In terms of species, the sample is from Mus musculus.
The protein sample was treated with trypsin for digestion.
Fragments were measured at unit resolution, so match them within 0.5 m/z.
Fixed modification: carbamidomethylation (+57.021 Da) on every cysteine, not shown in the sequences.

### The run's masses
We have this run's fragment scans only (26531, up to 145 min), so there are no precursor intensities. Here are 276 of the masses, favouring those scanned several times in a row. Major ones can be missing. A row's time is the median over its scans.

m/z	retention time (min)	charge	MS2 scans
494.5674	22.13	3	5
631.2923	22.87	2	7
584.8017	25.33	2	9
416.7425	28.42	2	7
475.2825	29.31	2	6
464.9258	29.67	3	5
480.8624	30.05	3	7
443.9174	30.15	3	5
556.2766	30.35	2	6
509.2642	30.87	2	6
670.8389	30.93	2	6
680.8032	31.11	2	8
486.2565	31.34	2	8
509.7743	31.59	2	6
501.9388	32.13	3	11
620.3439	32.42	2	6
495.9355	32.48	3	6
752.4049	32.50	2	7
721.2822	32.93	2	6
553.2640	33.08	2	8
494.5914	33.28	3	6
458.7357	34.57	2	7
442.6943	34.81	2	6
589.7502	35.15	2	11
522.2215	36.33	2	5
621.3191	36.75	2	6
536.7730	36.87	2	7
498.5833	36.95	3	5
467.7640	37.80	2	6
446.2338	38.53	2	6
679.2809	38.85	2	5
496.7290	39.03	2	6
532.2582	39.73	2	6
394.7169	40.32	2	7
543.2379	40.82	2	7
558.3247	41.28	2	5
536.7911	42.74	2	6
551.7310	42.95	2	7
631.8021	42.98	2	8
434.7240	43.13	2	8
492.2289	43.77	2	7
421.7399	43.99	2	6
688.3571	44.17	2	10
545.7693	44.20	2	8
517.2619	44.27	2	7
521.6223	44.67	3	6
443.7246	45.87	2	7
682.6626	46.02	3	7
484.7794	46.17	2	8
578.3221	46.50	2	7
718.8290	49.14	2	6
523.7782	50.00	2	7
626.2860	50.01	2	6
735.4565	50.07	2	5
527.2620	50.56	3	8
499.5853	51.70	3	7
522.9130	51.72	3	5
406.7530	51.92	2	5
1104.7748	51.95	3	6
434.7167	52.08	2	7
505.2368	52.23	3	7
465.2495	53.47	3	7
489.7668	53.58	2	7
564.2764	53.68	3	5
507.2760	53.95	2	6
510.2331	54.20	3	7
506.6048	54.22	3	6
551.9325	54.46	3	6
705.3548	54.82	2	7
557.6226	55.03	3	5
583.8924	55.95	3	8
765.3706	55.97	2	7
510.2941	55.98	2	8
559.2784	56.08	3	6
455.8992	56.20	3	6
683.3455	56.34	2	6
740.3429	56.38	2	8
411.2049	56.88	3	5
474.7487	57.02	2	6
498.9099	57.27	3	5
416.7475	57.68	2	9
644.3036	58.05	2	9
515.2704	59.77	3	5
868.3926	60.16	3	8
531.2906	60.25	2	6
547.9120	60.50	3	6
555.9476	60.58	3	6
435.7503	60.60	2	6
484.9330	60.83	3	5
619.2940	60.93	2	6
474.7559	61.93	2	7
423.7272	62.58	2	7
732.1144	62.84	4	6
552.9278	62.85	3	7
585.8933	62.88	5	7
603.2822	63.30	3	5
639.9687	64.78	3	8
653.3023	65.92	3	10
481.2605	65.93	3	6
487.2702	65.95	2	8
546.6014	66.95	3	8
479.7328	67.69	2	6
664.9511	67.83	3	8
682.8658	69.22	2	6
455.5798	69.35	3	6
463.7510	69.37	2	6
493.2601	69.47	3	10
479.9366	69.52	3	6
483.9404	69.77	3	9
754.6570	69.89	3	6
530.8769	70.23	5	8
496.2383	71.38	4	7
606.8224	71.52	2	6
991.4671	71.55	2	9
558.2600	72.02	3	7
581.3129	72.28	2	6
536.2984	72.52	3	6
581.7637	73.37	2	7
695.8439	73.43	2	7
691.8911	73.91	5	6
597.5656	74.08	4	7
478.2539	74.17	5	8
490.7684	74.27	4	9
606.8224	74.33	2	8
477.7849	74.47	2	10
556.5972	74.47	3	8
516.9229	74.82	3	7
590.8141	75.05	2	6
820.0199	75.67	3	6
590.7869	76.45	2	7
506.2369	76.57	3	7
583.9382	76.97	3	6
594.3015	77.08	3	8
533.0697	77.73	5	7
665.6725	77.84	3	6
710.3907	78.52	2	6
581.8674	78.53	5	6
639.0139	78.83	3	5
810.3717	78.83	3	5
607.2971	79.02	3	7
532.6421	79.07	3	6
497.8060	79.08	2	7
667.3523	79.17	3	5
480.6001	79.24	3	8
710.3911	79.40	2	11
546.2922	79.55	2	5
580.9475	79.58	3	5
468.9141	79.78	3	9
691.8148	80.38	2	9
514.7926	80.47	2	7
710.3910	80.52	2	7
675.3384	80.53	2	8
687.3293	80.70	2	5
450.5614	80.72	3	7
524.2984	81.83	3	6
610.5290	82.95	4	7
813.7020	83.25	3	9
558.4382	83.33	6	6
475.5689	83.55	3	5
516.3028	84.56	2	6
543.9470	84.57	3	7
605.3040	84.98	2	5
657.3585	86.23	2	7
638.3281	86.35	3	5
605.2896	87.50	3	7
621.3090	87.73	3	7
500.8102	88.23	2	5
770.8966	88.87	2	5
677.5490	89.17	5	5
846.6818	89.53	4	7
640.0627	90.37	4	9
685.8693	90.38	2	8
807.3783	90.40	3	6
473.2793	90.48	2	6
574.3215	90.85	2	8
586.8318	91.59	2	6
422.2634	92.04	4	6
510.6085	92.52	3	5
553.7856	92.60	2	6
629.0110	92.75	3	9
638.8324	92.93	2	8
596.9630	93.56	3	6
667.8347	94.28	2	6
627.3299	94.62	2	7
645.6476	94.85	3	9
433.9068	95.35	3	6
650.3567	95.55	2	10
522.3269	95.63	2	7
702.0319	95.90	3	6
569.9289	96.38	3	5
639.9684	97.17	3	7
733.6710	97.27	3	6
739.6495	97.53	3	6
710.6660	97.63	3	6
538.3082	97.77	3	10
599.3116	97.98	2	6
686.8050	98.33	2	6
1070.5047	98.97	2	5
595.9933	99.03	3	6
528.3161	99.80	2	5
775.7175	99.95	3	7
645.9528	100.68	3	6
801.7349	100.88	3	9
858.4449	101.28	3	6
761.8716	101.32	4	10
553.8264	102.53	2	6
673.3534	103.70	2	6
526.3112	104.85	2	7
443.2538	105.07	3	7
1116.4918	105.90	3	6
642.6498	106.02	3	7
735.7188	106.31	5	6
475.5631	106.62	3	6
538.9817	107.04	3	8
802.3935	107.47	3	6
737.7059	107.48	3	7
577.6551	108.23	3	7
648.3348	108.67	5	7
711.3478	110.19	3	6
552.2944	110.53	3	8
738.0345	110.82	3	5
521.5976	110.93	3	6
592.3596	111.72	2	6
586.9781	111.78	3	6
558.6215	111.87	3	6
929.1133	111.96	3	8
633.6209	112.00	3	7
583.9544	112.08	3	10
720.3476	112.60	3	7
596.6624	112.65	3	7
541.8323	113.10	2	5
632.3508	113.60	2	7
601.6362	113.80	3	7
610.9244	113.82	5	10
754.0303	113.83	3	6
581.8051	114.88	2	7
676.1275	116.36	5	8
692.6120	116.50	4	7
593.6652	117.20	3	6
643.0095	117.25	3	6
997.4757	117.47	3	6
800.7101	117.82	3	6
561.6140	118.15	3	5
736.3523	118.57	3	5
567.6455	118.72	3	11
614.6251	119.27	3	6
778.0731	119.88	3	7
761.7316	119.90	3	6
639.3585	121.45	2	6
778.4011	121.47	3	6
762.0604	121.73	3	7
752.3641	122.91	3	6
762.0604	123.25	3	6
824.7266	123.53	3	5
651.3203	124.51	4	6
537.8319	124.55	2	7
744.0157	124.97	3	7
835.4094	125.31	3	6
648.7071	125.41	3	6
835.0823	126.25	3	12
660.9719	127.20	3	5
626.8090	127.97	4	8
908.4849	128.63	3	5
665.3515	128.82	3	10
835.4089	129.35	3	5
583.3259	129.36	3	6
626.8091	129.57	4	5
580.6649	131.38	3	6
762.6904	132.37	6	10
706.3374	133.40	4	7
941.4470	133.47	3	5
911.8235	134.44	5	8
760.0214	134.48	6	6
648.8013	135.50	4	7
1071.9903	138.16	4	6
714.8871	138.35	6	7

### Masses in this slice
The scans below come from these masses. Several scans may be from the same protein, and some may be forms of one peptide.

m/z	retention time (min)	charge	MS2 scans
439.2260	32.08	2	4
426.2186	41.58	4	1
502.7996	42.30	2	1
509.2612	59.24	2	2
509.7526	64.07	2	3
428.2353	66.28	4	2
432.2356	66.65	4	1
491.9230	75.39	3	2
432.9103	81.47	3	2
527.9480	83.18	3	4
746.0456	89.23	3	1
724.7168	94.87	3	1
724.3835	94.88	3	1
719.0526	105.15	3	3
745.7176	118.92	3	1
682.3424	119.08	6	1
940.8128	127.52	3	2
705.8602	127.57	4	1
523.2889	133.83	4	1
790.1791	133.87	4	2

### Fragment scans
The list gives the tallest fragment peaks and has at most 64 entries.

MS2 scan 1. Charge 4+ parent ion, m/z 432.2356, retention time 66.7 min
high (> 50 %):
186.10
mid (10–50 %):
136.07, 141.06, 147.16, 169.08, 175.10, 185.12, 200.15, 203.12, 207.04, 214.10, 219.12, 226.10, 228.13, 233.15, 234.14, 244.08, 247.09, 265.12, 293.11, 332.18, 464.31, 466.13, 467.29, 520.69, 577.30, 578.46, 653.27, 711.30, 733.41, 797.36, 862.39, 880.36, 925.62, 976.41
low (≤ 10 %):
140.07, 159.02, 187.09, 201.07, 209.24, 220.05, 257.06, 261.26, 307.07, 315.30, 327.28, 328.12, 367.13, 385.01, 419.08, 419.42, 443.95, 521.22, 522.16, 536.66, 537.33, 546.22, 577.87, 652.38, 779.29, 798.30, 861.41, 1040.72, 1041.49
Ions assigned: {"147.16": "y1 +K", "332.18": "y3 +GK", "419.42": "y4 +S", "653.27": "y6 +SM[+15.9949]", "797.36": "y8 +SG", "925.62": "y9 +K", "520.69": "y10^2+ +D", "577.30": "y11^2+ +I", "214.10": "b2 +NV", "537.33": "b10^2+", "315.30": "y3-NH3", "779.29": "y8-H2O", "186.10": "a2", "327.28": "b3 or y6^2+", "798.30": "y8 isotope"}
Possible peptides:
* NVIFVIDKSGSM[+15.9949]SGKK	99%
Source protein: Inter alpha-trypsin inhibitor, heavy chain 4 (Itih4, A6X935)

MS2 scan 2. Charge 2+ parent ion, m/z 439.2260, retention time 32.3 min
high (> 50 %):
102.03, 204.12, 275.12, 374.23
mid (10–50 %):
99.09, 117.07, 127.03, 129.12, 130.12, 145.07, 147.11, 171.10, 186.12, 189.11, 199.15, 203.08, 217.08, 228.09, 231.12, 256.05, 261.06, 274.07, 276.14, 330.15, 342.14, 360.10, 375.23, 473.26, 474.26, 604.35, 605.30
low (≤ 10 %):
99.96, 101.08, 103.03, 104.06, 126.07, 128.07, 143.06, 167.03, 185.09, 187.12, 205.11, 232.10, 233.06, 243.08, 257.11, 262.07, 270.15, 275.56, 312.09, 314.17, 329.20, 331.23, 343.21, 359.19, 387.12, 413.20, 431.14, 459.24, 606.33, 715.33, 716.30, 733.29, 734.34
Ions assigned: {"147.11": "y1 +K", "204.12": "y2 +G", "275.12": "y3 +A", "374.23": "y4 +V", "473.26": "y5 +V", "604.35": "y6 +M", "733.29": "y7 +E", "145.07": "b2 +GS", "274.07": "b3 +E", "129.12": "y1-H2O", "186.12": "y2-H2O", "715.33": "y7-H2O", "127.03": "b2-H2O", "256.05": "b3-H2O", "387.12": "b4-H2O", "117.07": "a2", "104.06": "imm. M", "375.23": "y4 isotope", "474.26": "y5 isotope"}
Possible peptides:
* GSEMVVAGK	99%
Source protein: Inter alpha-trypsin inhibitor, heavy chain 4 (Itih4, A6X935)

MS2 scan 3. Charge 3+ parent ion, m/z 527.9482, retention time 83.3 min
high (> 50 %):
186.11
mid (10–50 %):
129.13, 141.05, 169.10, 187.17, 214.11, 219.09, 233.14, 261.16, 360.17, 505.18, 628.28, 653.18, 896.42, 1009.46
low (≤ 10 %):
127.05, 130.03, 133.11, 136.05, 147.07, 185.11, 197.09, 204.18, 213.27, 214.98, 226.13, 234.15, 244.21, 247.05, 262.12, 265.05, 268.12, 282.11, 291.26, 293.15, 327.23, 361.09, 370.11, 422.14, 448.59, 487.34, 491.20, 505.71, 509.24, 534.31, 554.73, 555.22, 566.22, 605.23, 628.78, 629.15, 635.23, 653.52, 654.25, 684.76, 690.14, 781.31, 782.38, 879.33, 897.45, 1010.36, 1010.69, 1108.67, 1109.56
Compared with scan 1, this peptide measures about 144.09 Da lighter. Shared peaks include scan 1's b2 and y1. Moved by the same mass, divided by the ion's charge: scan 1's y6 to 509.24 (y5 here), y8 to 653.18 (y7 here), y9 to 781.31 (y8 here), y11^2+ to 505.18 (y10^2+ here).
Ions assigned: {"147.07": "y1 +K", "204.18": "y2 +G", "291.26": "y3 +S", "422.14": "y4 +M", "509.24": "y5 +S", "566.22": "y6 +G", "653.18": "y7 +S", "781.31": "y8 +K", "261.16": "y8^3+", "896.42": "y9 +D", "1009.46": "y10 +I", "505.18": "y10^2+", "1108.67": "y11 +V", "554.73": "y11^2+", "628.28": "y12^2+ +F", "684.76": "y13^2+ +I", "214.11": "b2 +NV", "129.13": "y1-H2O", "491.20": "y5-H2O", "635.23": "y7-H2O", "879.33": "y9-NH3", "197.09": "b2-NH3", "186.11": "a2 or y2-H2O", "782.38": "y8 isotope", "897.45": "y9 isotope", "1010.36": "y10 isotope", "1109.56": "y11 isotope"}
Possible peptides:
* NVIFVIDKSGSMSGK	99%
Source protein: Inter alpha-trypsin inhibitor, heavy chain 4 (Itih4, A6X935)

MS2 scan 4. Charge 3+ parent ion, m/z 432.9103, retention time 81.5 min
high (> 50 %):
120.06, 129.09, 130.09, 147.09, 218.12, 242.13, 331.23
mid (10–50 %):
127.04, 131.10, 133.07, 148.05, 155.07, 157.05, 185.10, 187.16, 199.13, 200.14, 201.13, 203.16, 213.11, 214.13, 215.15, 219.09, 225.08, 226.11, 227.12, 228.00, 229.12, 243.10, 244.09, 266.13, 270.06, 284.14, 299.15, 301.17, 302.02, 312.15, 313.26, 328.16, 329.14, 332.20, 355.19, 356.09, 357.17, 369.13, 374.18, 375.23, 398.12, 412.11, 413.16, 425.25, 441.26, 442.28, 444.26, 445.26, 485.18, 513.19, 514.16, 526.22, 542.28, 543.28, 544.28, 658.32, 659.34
Ions assigned: {"147.09": "y1 +K", "218.12": "y2 +A", "331.23": "y3 +L", "444.26": "y4 +L", "543.28": "y5 +V", "658.32": "y6 +D", "242.13": "b2 +LQ", "357.17": "b3 +D", "485.18": "b4 +Q", "542.28": "b5 +G", "129.09": "y1-H2O", "200.14": "y2-H2O", "225.08": "b2-NH3"}
Possible peptides:
* LQDQGPDVLLAK	99%
Source protein: Inter alpha-trypsin inhibitor, heavy chain 4 (Itih4, A6X935)

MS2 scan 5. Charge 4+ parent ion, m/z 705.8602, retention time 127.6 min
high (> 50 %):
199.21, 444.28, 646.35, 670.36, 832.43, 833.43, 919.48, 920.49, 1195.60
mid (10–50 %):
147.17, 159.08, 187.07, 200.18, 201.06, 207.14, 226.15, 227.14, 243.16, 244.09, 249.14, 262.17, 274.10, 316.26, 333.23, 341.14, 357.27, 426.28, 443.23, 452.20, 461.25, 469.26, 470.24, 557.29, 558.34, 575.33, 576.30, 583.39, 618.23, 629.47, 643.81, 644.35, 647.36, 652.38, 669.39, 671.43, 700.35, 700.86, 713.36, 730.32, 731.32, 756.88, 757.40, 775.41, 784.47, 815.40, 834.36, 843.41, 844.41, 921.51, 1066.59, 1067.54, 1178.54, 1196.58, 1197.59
Ions assigned: {"147.17": "y1 +K", "333.23": "y2 +W", "461.25": "y3 +Q", "575.33": "y4 +N", "646.35": "y5 +A", "775.41": "y6 +E", "832.43": "y7 +G", "919.48": "y8 +S", "1066.59": "y9 +F", "1195.60": "y10 +E", "227.14": "b2 +IL", "470.24": "b4 +KD", "583.39": "b5 +L", "670.36": "b6 +S", "700.35": "b12^2+", "756.88": "b13^2+ +L", "443.23": "y3-H2O", "444.28": "y3-NH3", "557.29": "y4-H2O", "558.34": "y4-NH3", "815.40": "y7-NH3", "1178.54": "y10-NH3", "652.38": "b6-H2O", "199.21": "a2", "159.08": "imm. W", "576.30": "y4 isotope", "647.36": "y5 isotope", "671.43": "b6 isotope", "833.43": "y7 isotope", "920.49": "y8 isotope", "1196.58": "y10 isotope"}
Possible peptides:
* ILKDLSPQDQFNLIEFSGEANQWK	99%
Source protein: Inter alpha-trypsin inhibitor, heavy chain 4 (Itih4, A6X935)

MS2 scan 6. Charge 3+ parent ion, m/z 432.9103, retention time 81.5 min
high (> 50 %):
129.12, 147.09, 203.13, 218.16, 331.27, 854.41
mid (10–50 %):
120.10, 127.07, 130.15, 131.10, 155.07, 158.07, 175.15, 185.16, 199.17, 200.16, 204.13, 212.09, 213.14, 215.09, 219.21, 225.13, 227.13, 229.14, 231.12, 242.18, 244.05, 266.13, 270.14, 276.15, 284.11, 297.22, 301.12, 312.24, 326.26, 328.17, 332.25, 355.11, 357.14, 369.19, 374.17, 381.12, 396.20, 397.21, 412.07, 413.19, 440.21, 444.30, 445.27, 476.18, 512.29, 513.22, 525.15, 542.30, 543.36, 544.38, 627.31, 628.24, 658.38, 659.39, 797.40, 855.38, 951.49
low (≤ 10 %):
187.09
The same precursor as scan 4 and at about the same time. Shared peaks include that scan's b3, b5, y1, y2, y3, y4, y5 and y6.
Ions assigned: {"147.09": "y1 +K", "218.16": "y2 +A", "331.27": "y3 +L", "444.30": "y4 +L", "543.36": "y5 +V", "658.38": "y6 +D", "242.18": "b2 +LQ", "357.14": "b3 +D", "542.30": "b5 +QG", "129.12": "y1-H2O", "200.16": "y2-H2O", "225.13": "b2-NH3", "445.27": "y4 isotope", "544.38": "y5 isotope"}
Possible peptides:
* LQDQGPDVLLAK	99%
Source protein: Inter alpha-trypsin inhibitor, heavy chain 4 (Itih4, A6X935)

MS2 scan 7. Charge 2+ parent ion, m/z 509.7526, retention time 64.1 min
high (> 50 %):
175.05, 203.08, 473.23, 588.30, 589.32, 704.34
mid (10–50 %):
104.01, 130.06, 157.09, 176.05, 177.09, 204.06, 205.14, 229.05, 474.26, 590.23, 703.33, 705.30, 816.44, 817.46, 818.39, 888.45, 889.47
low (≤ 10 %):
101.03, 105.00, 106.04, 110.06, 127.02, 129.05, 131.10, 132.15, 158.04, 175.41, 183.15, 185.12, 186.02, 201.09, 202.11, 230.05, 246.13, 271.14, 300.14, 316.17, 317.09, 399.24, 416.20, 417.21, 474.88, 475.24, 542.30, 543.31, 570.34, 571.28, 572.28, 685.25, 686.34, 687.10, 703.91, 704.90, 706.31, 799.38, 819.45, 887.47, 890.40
Ions assigned: {"246.13": "y2 +AR", "416.20": "y4 +GL", "473.23": "y5 +G", "588.30": "y6 +N[+0.9840]", "703.33": "y7 +D", "816.44": "y8 +L", "887.47": "y9 +A", "203.08": "b2 +MA", "316.17": "b3 +L", "157.09": "y1-H2O", "229.05": "y2-NH3", "399.24": "y4-NH3", "570.34": "y6-H2O", "571.28": "y6-NH3", "685.25": "y7-H2O", "686.34": "y7-NH3", "799.38": "y8-NH3", "185.12": "b2-H2O", "175.05": "a2 or y1", "572.28": "y6-NH3 isotope"}
Possible peptides:
* MALDN[+0.9840]GGLAR	90%
Source protein: Inter alpha-trypsin inhibitor, heavy chain 4 (Itih4, A6X935)

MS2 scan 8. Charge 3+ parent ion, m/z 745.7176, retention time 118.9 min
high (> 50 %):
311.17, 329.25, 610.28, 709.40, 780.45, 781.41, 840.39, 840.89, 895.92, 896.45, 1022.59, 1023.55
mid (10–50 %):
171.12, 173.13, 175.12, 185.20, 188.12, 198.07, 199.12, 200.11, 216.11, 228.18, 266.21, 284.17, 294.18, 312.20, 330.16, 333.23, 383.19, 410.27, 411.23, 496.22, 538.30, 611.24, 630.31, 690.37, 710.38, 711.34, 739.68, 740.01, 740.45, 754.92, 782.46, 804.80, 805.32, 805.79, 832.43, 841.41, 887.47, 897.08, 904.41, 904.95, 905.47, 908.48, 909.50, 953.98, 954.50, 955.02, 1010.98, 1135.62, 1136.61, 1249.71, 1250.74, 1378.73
Ions assigned: {"175.12": "y1 +R", "333.23": "y3 +AS", "496.22": "y4 +Y", "610.28": "y5 +N", "709.40": "y6 +V", "780.45": "y7 +A", "908.48": "y8 +K", "1022.59": "y9 +N", "1135.62": "y10 +L", "1249.71": "y11 +N", "1378.73": "y12 +E", "805.32": "y14^2+ +TE", "840.89": "y15^2+ +A", "904.41": "y16^2+ +Q", "953.98": "y17^2+ +V", "1010.98": "y18^2+ +L", "216.11": "b2 +QS", "329.25": "b3 +L", "311.17": "b3-H2O", "410.27": "b4-H2O", "538.30": "b5-H2O", "188.12": "a2", "740.01": "p-H2O^3+", "781.41": "y7 isotope", "909.50": "y8 isotope", "1023.55": "y9 isotope", "1250.74": "y11 isotope"}
Possible peptides:
* QSLVQATEENLNKAVNYASR	99%
Source protein: Inter alpha-trypsin inhibitor, heavy chain 4 (Itih4, A6X935)

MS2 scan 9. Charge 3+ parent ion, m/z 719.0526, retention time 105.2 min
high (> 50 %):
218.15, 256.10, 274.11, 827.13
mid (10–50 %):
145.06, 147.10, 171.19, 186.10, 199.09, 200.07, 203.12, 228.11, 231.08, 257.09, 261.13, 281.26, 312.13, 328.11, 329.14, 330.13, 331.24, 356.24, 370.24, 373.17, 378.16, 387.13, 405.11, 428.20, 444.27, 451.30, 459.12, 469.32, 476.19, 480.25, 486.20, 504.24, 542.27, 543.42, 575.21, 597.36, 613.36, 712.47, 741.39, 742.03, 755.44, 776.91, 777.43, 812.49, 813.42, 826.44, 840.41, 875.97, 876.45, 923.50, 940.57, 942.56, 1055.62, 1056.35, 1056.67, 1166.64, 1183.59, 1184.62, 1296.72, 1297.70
Against scan 4, the neutral mass is about 858.43 Da heavier. Recurring here: scan 4's y1, y2, y3, y4 and y5.
Ions assigned: {"147.10": "y1 +K", "218.15": "y2 +A", "331.24": "y3 +L", "444.27": "y4 +L", "543.42": "y5 +V", "755.44": "y7 +PD", "812.49": "y8 +G", "940.57": "y9 +Q", "1055.62": "y10 +D", "1183.59": "y11 +Q", "1296.72": "y12 +L", "741.39": "y14^2+ +GK", "777.43": "y15^2+ +A", "826.44": "y16^2+ +V", "876.45": "y17^2+ +V", "145.06": "b2 +GS", "274.11": "b3 +E", "405.11": "b4 +M", "504.24": "b5 +V", "923.50": "y9-NH3", "1166.64": "y11-NH3", "256.10": "b3-H2O", "387.13": "b4-H2O", "486.20": "b5-H2O", "476.19": "a5", "813.42": "y8 isotope", "1184.62": "y11 isotope", "1297.70": "y12 isotope"}
Possible peptides:
* GSEMVVAGKLQDQGPDVLLAK	99%
Source protein: Inter alpha-trypsin inhibitor, heavy chain 4 (Itih4, A6X935)

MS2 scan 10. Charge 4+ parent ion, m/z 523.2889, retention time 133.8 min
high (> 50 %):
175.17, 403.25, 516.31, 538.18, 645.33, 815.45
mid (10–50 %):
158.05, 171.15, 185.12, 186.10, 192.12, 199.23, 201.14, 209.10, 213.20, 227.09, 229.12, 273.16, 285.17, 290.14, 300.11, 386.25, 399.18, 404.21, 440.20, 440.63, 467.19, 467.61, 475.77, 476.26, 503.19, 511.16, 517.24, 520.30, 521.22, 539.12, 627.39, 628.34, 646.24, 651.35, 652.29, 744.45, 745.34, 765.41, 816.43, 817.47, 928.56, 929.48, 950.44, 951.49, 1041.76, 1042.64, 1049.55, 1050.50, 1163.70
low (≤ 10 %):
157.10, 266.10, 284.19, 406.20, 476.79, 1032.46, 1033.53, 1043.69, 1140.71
Ions assigned: {"175.17": "y1 +R", "290.14": "y2 +D", "403.25": "y3 +L", "516.31": "y4 +L", "645.33": "y5 +E", "744.45": "y6 +V", "815.45": "y7 +A", "928.56": "y8 +L", "1041.76": "y9 +L", "1140.71": "y10 +V", "209.10": "b2 +AH", "266.10": "b3 +G", "538.18": "b6 +GTN", "651.35": "b7 +I", "765.41": "b8 +N", "440.20": "b9^2+ +N", "950.44": "b10 +A", "475.77": "b10^2+", "1049.55": "b11 +V", "157.10": "y1-H2O", "158.05": "y1-NH3", "273.16": "y2-NH3", "386.25": "y3-NH3", "627.39": "y5-H2O", "406.20": "b5-H2O", "520.30": "b6-H2O", "404.21": "y3 isotope", "517.24": "y4 isotope", "539.12": "b6 isotope", "646.24": "y5 isotope", "816.43": "y7 isotope", "929.48": "y8 isotope", "951.49": "b10 isotope", "1050.50": "b11 isotope"}
Possible peptides:
* AHGGTNINNAVLLAVELLDR	99%
Source protein: Inter alpha-trypsin inhibitor, heavy chain 4 (Itih4, A6X935)

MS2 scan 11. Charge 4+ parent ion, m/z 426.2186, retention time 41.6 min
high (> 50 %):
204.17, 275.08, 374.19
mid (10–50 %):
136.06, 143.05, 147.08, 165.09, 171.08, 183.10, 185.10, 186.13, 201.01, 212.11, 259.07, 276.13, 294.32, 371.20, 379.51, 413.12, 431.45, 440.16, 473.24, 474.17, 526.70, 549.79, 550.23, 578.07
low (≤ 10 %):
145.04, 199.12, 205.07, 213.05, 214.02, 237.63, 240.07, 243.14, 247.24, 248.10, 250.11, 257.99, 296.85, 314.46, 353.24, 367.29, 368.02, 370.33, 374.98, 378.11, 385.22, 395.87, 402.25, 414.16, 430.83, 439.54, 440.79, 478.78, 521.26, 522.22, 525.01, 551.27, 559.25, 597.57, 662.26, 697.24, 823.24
Against scan 2, the neutral mass is about 824.41 Da heavier. Recurring here: scan 2's y1, y2, y3, y4 and y5.
Ions assigned: {"147.08": "y1 +K", "204.17": "y2 +G", "275.08": "y3 +A", "374.19": "y4 +V", "473.24": "y5 +V", "367.29": "y7^2+ +EM", "413.12": "b3 +FQH", "550.23": "b4 +H", "697.24": "b5 +F", "549.79": "b9^2+", "259.07": "b2-NH3", "414.16": "b3 isotope"}
Possible peptides:
* FQHHFKGSEMVVAGK	99%
Source protein: Inter alpha-trypsin inhibitor, heavy chain 4 (Itih4, A6X935)

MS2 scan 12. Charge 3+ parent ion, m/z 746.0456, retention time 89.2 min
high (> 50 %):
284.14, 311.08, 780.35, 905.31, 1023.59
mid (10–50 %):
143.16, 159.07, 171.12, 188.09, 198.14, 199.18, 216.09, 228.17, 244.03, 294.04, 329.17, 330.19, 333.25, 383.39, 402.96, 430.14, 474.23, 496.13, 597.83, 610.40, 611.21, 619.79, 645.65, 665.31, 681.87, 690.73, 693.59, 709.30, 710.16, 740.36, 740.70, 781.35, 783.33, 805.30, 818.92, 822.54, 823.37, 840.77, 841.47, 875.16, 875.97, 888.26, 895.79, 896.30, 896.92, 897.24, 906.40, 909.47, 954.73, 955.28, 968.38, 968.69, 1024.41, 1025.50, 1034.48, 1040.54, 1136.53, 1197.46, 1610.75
Relative to scan 8, this peptide measures about 0.98 Da heavier. The peaks in common include that scan's b2, b3, y3, y4, y14^2+ and y15^2+.
Ions assigned: {"333.25": "y3 +ASR", "496.13": "y4 +Y", "909.47": "y8", "1023.59": "y9 +N", "1136.53": "y10 +L", "690.73": "y12^2+ +EN", "805.30": "y14^2+ +TE", "840.77": "y15^2+ +A", "905.31": "y16^2+ +Q", "954.73": "y17^2+ +V", "216.09": "b2 +QS", "329.17": "b3 +L", "198.14": "b2-H2O", "311.08": "b3-H2O", "610.40": "b6-NH3", "968.38": "b9-H2O", "188.09": "a2", "740.36": "p-H2O^3+", "1024.41": "y9 isotope"}
Possible peptides:
* QSLVQATEENLNKAVN[+0.9840]YASR	85%
* QSLVQATEENLN[+0.9840]KAVNYASR	10%
Source protein: Inter alpha-trypsin inhibitor, heavy chain 4 (Itih4, A6X935)

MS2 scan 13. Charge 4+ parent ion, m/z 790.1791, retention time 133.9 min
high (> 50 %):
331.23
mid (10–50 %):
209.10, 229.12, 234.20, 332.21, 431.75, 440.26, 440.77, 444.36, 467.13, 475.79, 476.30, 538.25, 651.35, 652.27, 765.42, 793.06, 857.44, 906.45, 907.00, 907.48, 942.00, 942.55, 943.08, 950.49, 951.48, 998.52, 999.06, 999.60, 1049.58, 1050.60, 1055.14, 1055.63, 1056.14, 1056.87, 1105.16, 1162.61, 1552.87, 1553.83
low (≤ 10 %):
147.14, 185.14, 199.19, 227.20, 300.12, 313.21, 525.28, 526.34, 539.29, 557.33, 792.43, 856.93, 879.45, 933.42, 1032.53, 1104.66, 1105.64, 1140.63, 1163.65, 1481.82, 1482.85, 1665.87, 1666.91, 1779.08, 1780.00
Compared with scan 10, the neutral mass is about 1067.56 Da heavier. Recurring here: that scan's b2, b6, b7, b8, b9^2+, b10, b10^2+ and b11.
Ions assigned: {"147.14": "y1 +K", "234.20": "y2 +S", "331.23": "y3 +P", "444.36": "y4 +L", "557.33": "y5 +L", "999.60": "y9", "857.44": "y15^2+", "942.00": "y17^2+ +AV", "998.52": "y18^2+ +L", "1055.14": "y19^2+ +L", "1104.66": "y20^2+ +V", "1140.63": "y21^2+ +A", "209.10": "b2 +AH", "538.25": "b6", "651.35": "b7 +I", "765.42": "b8 +N", "879.45": "b9 +N", "440.26": "b9^2+", "950.49": "b10 +A", "475.79": "b10^2+", "1049.58": "b11 +V", "525.28": "b11^2+", "1162.61": "b12 +L", "313.21": "y3-H2O", "933.42": "b10-NH3", "1032.53": "b11-NH3", "539.29": "b6 isotope", "652.27": "b7 isotope", "951.48": "b10 isotope", "1050.60": "b11 isotope", "1163.65": "b12 isotope"}
Possible peptides:
* AHGGTNINNAVLLAVELLDRSNQAELLPSK	99%
Source protein: Inter alpha-trypsin inhibitor, heavy chain 4 (Itih4, A6X935)

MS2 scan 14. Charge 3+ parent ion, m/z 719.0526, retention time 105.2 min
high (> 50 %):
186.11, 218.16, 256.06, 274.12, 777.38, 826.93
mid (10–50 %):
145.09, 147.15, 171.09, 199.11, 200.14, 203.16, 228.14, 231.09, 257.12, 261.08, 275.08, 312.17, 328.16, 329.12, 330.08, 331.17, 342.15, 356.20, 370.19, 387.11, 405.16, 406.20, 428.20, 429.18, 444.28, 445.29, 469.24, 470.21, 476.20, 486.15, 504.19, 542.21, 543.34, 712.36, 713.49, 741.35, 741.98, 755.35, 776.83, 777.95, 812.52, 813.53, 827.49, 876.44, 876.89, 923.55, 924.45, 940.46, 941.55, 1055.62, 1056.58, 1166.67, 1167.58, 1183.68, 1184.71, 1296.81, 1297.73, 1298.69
The same precursor as scan 9 and at about the same time. The peaks in common include that scan's y9, y10, y11, y12, y14^2+, y15^2+, y16^2+ and y17^2+.
Ions assigned: {"147.15": "y1 +K", "218.16": "y2 +A", "331.17": "y3 +L", "444.28": "y4 +L", "543.34": "y5 +V", "755.35": "y7 +PD", "812.52": "y8 +G", "940.46": "y9 +Q", "1055.62": "y10 +D", "1183.68": "y11 +Q", "1296.81": "y12 +L", "741.35": "y14^2+ +GK", "777.38": "y15^2+ +A", "826.93": "y16^2+ +V", "876.44": "y17^2+ +V", "145.09": "b2 +GS", "274.12": "b3 +E", "405.16": "b4 +M", "504.19": "b5 +V", "923.55": "y9-NH3", "256.06": "b3-H2O", "387.11": "b4-H2O", "476.20": "a5"}
Possible peptides:
* GSEMVVAGKLQDQGPDVLLAK	99%
Source protein: Inter alpha-trypsin inhibitor, heavy chain 4 (Itih4, A6X935)

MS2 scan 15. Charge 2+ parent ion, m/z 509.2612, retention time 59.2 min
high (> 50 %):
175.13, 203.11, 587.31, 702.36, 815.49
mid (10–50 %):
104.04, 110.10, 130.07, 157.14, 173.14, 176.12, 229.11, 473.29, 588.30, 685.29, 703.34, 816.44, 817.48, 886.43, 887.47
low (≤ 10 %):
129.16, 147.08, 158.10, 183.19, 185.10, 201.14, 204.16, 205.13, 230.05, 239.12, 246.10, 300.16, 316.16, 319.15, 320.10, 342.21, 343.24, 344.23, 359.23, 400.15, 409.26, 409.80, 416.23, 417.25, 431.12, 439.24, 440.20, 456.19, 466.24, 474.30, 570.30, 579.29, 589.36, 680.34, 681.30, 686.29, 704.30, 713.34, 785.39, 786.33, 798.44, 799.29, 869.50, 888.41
Compared with scan 7, the neutral mass is about 0.98 Da lighter. Recurring here: scan 7's b2, b3, y2, y4 and y5.
Ions assigned: {"246.10": "y2 +AR", "359.23": "y3 +L", "416.23": "y4 +G", "473.29": "y5 +G", "587.31": "y6 +N", "702.36": "y7 +D", "815.49": "y8 +L", "886.43": "y9 +A", "203.11": "b2 +MA", "316.16": "b3 +L", "431.12": "b4 +D", "157.14": "y1-H2O", "229.11": "y2-NH3", "342.21": "y3-NH3", "456.19": "y5-NH3", "570.30": "y6-NH3", "685.29": "y7-NH3", "798.44": "y8-NH3", "869.50": "y9-NH3", "185.10": "b2-H2O", "175.13": "y1 or a2", "474.30": "y5 isotope", "588.30": "y6 isotope", "686.29": "y7-NH3 isotope", "703.34": "y7 isotope", "816.44": "y8 isotope", "887.47": "y9 isotope"}
Possible peptides:
* MALDNGGLAR	99%
Source protein: Inter alpha-trypsin inhibitor, heavy chain 4 (Itih4, A6X935)

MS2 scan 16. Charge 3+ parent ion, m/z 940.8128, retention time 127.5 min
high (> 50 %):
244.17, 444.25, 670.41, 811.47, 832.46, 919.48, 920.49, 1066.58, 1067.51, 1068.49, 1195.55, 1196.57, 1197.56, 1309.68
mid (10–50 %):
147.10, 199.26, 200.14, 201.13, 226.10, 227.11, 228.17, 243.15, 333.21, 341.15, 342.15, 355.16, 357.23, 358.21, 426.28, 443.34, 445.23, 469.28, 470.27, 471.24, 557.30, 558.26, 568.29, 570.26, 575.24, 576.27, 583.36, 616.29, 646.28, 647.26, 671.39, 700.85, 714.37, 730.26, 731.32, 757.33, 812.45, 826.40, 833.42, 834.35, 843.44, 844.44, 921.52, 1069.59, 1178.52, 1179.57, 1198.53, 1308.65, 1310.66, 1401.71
The same neutral mass as scan 5, in a different charge state and at about the same time. Recurring here: scan 5's y1, y2, y4, y5, y7, y8, y9 and y10.
Ions assigned: {"147.10": "y1 +K", "333.21": "y2 +W", "575.24": "y4 +NQ", "646.28": "y5 +A", "832.46": "y7 +GE", "919.48": "y8 +S", "1066.58": "y9 +F", "1195.55": "y10 +E", "1308.65": "y11 +I", "355.16": "b3 +ILK", "470.27": "b4 +D", "583.36": "b5 +L", "670.41": "b6 +S", "570.26": "b10^2+", "700.85": "b12^2+ +FN", "443.34": "y3-H2O", "444.25": "y3-NH3", "557.30": "y4-H2O", "1178.52": "y10-NH3", "199.26": "a2", "757.33": "y6-H2O or b13^2+"}
Possible peptides:
* ILKDLSPQDQFNLIEFSGEANQWK	99%
Source protein: Inter alpha-trypsin inhibitor, heavy chain 4 (Itih4, A6X935)

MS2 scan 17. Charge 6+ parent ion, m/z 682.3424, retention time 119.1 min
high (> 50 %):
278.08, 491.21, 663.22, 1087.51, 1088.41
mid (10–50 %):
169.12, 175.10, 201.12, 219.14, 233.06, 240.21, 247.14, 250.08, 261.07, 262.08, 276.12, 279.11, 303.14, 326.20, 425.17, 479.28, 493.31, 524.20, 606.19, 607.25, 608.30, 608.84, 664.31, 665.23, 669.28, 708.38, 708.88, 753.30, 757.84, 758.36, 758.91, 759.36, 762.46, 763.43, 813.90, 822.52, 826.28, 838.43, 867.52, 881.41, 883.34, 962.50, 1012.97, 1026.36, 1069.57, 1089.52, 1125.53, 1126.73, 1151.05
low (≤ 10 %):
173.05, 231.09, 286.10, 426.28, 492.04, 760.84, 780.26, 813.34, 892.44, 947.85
Ions assigned: {"175.10": "y1 +R", "303.14": "y2 +Q", "491.21": "y4 +GM", "606.19": "y5 +D", "663.22": "y6 +G", "762.46": "y7 +V", "1087.51": "y10 +PVE", "708.38": "y13^2+ +AEK", "757.84": "y14^2+ +V", "278.08": "b2 +YN", "425.17": "b3 +F", "524.20": "b4 +V", "1151.05": "b20^2+", "286.10": "y2-NH3", "261.07": "b2-NH3", "1012.97": "b18-H2O^2+", "250.08": "a2", "608.30": "y11^2+ or b5-NH3", "426.28": "b3 isotope", "492.04": "y4 isotope", "664.31": "y6 isotope", "763.43": "y7 isotope", "1088.41": "y10 isotope"}
Possible peptides:
* YNFVTPLTHMVVTKPEGQEQFQVAEKPVEVGDGMQR	90%
Source protein: Inter alpha-trypsin inhibitor, heavy chain 4 (Itih4, A6X935)

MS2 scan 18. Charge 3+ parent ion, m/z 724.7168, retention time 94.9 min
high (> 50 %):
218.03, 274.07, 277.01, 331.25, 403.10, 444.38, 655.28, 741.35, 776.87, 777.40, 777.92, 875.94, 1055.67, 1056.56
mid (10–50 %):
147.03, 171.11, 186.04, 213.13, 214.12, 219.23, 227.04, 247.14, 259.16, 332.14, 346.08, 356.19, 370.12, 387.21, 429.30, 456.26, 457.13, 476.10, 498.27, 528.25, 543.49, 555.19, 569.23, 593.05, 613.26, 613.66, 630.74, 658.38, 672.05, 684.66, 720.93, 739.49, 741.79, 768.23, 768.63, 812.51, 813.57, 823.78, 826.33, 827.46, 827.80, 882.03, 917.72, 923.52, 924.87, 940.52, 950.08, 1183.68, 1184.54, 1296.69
Ions assigned: {"147.03": "y1 +K", "218.03": "y2 +A", "331.25": "y3 +L", "444.38": "y4 +L", "543.49": "y5 +V", "658.38": "y6 +D", "812.51": "y8 +GP", "940.52": "y9 +Q", "1055.67": "y10 +D", "528.25": "y10^2+", "1183.68": "y11 +Q", "1296.69": "y12 +L", "741.35": "y14^2+ +GK", "777.40": "y15^2+ +A", "826.33": "y16^2+ +V", "875.94": "y17^2+ +V", "274.07": "b3 +GSE", "403.10": "b4-H2O", "1056.56": "y10 isotope", "1184.54": "y11 isotope"}
Possible peptides:
* GSEM[+15.9949]VVAGKLQDQGPDVLLAK via the M+1 peak	99%
Source protein: Inter alpha-trypsin inhibitor, heavy chain 4 (Itih4, A6X935)

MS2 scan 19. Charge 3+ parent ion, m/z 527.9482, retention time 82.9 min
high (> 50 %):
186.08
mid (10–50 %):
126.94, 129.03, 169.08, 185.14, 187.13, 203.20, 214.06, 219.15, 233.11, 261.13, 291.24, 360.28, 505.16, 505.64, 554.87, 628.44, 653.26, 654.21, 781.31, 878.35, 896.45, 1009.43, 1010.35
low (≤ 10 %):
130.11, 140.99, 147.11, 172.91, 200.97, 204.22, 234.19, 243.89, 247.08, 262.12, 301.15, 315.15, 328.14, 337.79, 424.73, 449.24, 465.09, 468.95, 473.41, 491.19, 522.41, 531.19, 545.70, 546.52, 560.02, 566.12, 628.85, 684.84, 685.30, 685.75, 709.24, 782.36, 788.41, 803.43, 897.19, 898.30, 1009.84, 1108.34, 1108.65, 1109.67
Same precursor as scan 3 and at about the same time. The peaks in common include scan 3's y8^3+, y9, y10, y10^2+, y11, y11^2+, y12^2+ and y13^2+.
Ions assigned: {"147.11": "y1 +K", "291.24": "y3 +SG", "566.12": "y6 +GSM", "653.26": "y7 +S", "781.31": "y8 +K", "261.13": "y8^3+", "896.45": "y9 +D", "1009.43": "y10 +I", "505.64": "y10^2+", "1108.65": "y11 +V", "554.87": "y11^2+", "628.44": "y12^2+ +F", "684.84": "y13^2+ +I", "214.06": "b2 +NV", "129.03": "y1-H2O", "491.19": "y5-H2O", "878.35": "y9-H2O", "545.70": "y11-H2O^2+", "186.08": "a2 or y2-H2O", "782.36": "y8 isotope"}
Possible peptides:
* NVIFVIDKSGSMSGK	99%
Source protein: Inter alpha-trypsin inhibitor, heavy chain 4 (Itih4, A6X935)

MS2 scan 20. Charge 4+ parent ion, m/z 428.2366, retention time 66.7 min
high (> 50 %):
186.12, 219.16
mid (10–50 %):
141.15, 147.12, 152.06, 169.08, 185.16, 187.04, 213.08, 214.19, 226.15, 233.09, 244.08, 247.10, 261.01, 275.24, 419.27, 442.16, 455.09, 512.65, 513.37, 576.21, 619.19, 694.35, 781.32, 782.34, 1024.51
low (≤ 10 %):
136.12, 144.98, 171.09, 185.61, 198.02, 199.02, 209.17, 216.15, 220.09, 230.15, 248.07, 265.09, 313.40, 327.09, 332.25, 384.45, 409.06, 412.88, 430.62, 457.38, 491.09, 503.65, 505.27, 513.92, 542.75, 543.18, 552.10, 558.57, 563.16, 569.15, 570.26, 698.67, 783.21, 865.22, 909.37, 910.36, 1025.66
Compared with scan 1, this peptide measures about 16.00 Da lighter. Recurring here: scan 1's b2, y1, y3 and y4. Shifted by that mass, divided by the ion's charge: scan 1's y8 to 781.32, y9 to 909.37, y10^2+ to 512.65.
Ions assigned: {"147.12": "y1 +K", "275.24": "y2 +K", "332.25": "y3 +G", "419.27": "y4 +S", "694.35": "y7 +GSM", "781.32": "y8 +S", "909.37": "y9 +K", "455.09": "y9^2+", "1024.51": "y10 +D", "512.65": "y10^2+", "214.19": "b2 +NV", "327.09": "b3 +I", "186.12": "a2", "1025.66": "y10 isotope"}
Possible peptides:
* NVIFVIDKSGSMSGKK	99%
Source protein: Inter alpha-trypsin inhibitor, heavy chain 4 (Itih4, A6X935)

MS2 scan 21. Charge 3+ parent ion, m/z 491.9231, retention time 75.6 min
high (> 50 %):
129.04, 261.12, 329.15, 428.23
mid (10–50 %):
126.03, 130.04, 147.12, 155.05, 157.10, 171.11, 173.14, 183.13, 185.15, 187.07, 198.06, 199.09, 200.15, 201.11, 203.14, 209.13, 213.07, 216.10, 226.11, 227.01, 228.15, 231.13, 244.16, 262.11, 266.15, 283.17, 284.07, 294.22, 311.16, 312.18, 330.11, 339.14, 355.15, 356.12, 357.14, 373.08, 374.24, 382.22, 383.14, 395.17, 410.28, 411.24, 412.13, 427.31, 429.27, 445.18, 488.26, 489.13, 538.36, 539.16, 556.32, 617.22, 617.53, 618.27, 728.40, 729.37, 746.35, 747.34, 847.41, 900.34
Against scan 8, the neutral mass is about 761.38 Da lighter. Shared peaks include that scan's b2 and b3. Moved by the same mass: scan 8's y8 to 147.12 (y1 here), y9 to 261.12 (y2 here), y10 to 374.24 (y3 here), y11 to 488.26 (y4 here), y12 to 617.22 (y5 here).
Ions assigned: {"147.12": "y1 +K", "261.12": "y2 +N", "374.24": "y3 +L", "488.26": "y4 +N", "617.22": "y5 +E", "746.35": "y6 +E", "847.41": "y7 +T", "216.10": "b2 +QS", "329.15": "b3 +L", "428.23": "b4 +V", "556.32": "b5 +Q", "728.40": "b7 +AT", "129.04": "y1-H2O", "729.37": "y6-NH3", "198.06": "b2-H2O", "311.16": "b3-H2O", "489.13": "y4 isotope", "747.34": "y6 isotope"}
Possible peptides:
* QSLVQATEENLNK	99%
Source protein: Inter alpha-trypsin inhibitor, heavy chain 4 (Itih4, A6X935)

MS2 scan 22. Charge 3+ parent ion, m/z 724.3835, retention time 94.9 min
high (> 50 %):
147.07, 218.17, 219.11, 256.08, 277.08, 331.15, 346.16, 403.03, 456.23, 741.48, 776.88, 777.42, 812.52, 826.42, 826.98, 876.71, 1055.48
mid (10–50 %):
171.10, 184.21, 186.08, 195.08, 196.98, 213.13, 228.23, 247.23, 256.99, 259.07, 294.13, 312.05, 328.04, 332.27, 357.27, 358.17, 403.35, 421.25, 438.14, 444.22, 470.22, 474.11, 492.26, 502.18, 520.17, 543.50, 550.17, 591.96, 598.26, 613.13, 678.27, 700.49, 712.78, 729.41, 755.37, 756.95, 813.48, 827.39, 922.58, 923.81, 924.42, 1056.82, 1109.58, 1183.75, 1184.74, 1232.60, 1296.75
Against scan 9, this peptide measures about 15.99 Da heavier. Shared peaks include scan 9's y7, y8, y10, y11, y12, y14^2+, y15^2+ and y16^2+. Moved by the same mass: scan 9's b4 to 421.25, b5 to 520.17.
Ions assigned: {"147.07": "y1 +K", "218.17": "y2 +A", "331.15": "y3 +L", "444.22": "y4 +L", "543.50": "y5 +V", "755.37": "y7 +PD", "812.52": "y8 +G", "1055.48": "y10 +DQ", "1183.75": "y11 +Q", "1296.75": "y12 +L", "712.78": "y13^2+ +K", "741.48": "y14^2+ +G", "777.42": "y15^2+ +A", "826.42": "y16^2+ +V", "421.25": "b4", "520.17": "b5 +V", "438.14": "b9^2+", "729.41": "b8-H2O", "813.48": "y8 isotope", "1184.74": "y11 isotope"}
Possible peptides:
* GSEM[+15.9949]VVAGKLQDQGPDVLLAK	99%
Source protein: Inter alpha-trypsin inhibitor, heavy chain 4 (Itih4, A6X935)

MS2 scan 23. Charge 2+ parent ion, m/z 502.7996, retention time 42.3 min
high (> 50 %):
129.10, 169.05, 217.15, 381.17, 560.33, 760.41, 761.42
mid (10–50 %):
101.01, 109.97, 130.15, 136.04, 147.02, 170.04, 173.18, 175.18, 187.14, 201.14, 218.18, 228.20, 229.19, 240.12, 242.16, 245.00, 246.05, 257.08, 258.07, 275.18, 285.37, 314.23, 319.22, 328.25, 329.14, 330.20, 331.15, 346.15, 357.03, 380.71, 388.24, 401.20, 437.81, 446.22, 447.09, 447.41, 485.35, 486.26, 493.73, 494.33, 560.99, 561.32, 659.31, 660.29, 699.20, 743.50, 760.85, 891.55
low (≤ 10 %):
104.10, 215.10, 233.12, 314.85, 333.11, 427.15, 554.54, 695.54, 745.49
Ions assigned: {"175.18": "y1 +R", "319.22": "y3 +GS", "447.09": "y4 +K", "560.33": "y5 +L", "659.31": "y6 +V", "760.41": "y7 +T", "381.17": "y7^2+", "891.55": "y8 +M", "446.22": "y8^2+", "245.00": "b2 +LM", "346.15": "b3 +T", "743.50": "b7", "328.25": "b3-H2O", "427.15": "b4-H2O", "217.15": "a2", "493.73": "p-H2O^2+", "104.10": "imm. M"}
Possible peptides:
* LMTVLKGSR	99%
Source protein: Inter alpha-trypsin inhibitor, heavy chain 4 (Itih4, A6X935)

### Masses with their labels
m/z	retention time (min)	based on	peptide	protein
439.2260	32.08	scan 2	GSEMVVAGK	Itih4
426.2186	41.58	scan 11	FQHHFKGSEMVVAGK	Itih4
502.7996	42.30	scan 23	LMTVLKGSR	Itih4
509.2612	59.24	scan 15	MALDNGGLAR	Itih4
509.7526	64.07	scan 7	MALDN[+0.9840]GGLAR	Itih4
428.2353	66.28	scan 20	NVIFVIDKSGSMSGKK	Itih4
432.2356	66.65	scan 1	NVIFVIDKSGSM[+15.9949]SGKK	Itih4
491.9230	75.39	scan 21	QSLVQATEENLNK	Itih4
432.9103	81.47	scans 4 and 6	LQDQGPDVLLAK	Itih4
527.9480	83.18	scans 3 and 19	NVIFVIDKSGSMSGK	Itih4
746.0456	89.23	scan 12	QSLVQATEENLNKAVN[+0.9840]YASR (site uncertain)	Itih4
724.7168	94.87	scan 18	GSEM[+15.9949]VVAGKLQDQGPDVLLAK via the M+1 peak	Itih4
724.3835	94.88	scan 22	GSEM[+15.9949]VVAGKLQDQGPDVLLAK	Itih4
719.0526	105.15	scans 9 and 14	GSEMVVAGKLQDQGPDVLLAK	Itih4
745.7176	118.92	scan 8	QSLVQATEENLNKAVNYASR	Itih4
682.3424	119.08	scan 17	YNFVTPLTHMVVTKPEGQEQFQVAEKPVEVGDGMQR	Itih4
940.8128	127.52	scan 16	ILKDLSPQDQFNLIEFSGEANQWK	Itih4
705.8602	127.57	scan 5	ILKDLSPQDQFNLIEFSGEANQWK	Itih4
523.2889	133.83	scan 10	AHGGTNINNAVLLAVELLDR	Itih4
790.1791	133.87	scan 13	AHGGTNINNAVLLAVELLDRSNQAELLPSK	Itih4

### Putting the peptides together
- Scans 1, 2, 3, 4, 5, 6, 7, 8, 9, 10, 11, 12, 13, 14, 15, 16, 17, 18, 19, 20, 21, 22 and 23: 14 peptides of Inter alpha-trypsin inhibitor, heavy chain 4 (Itih4, A6X935). These scans cover residues 274-289, 300-343, 346-375, 429-438, 482-508, 582-617 and 636-644 of its 942 residues.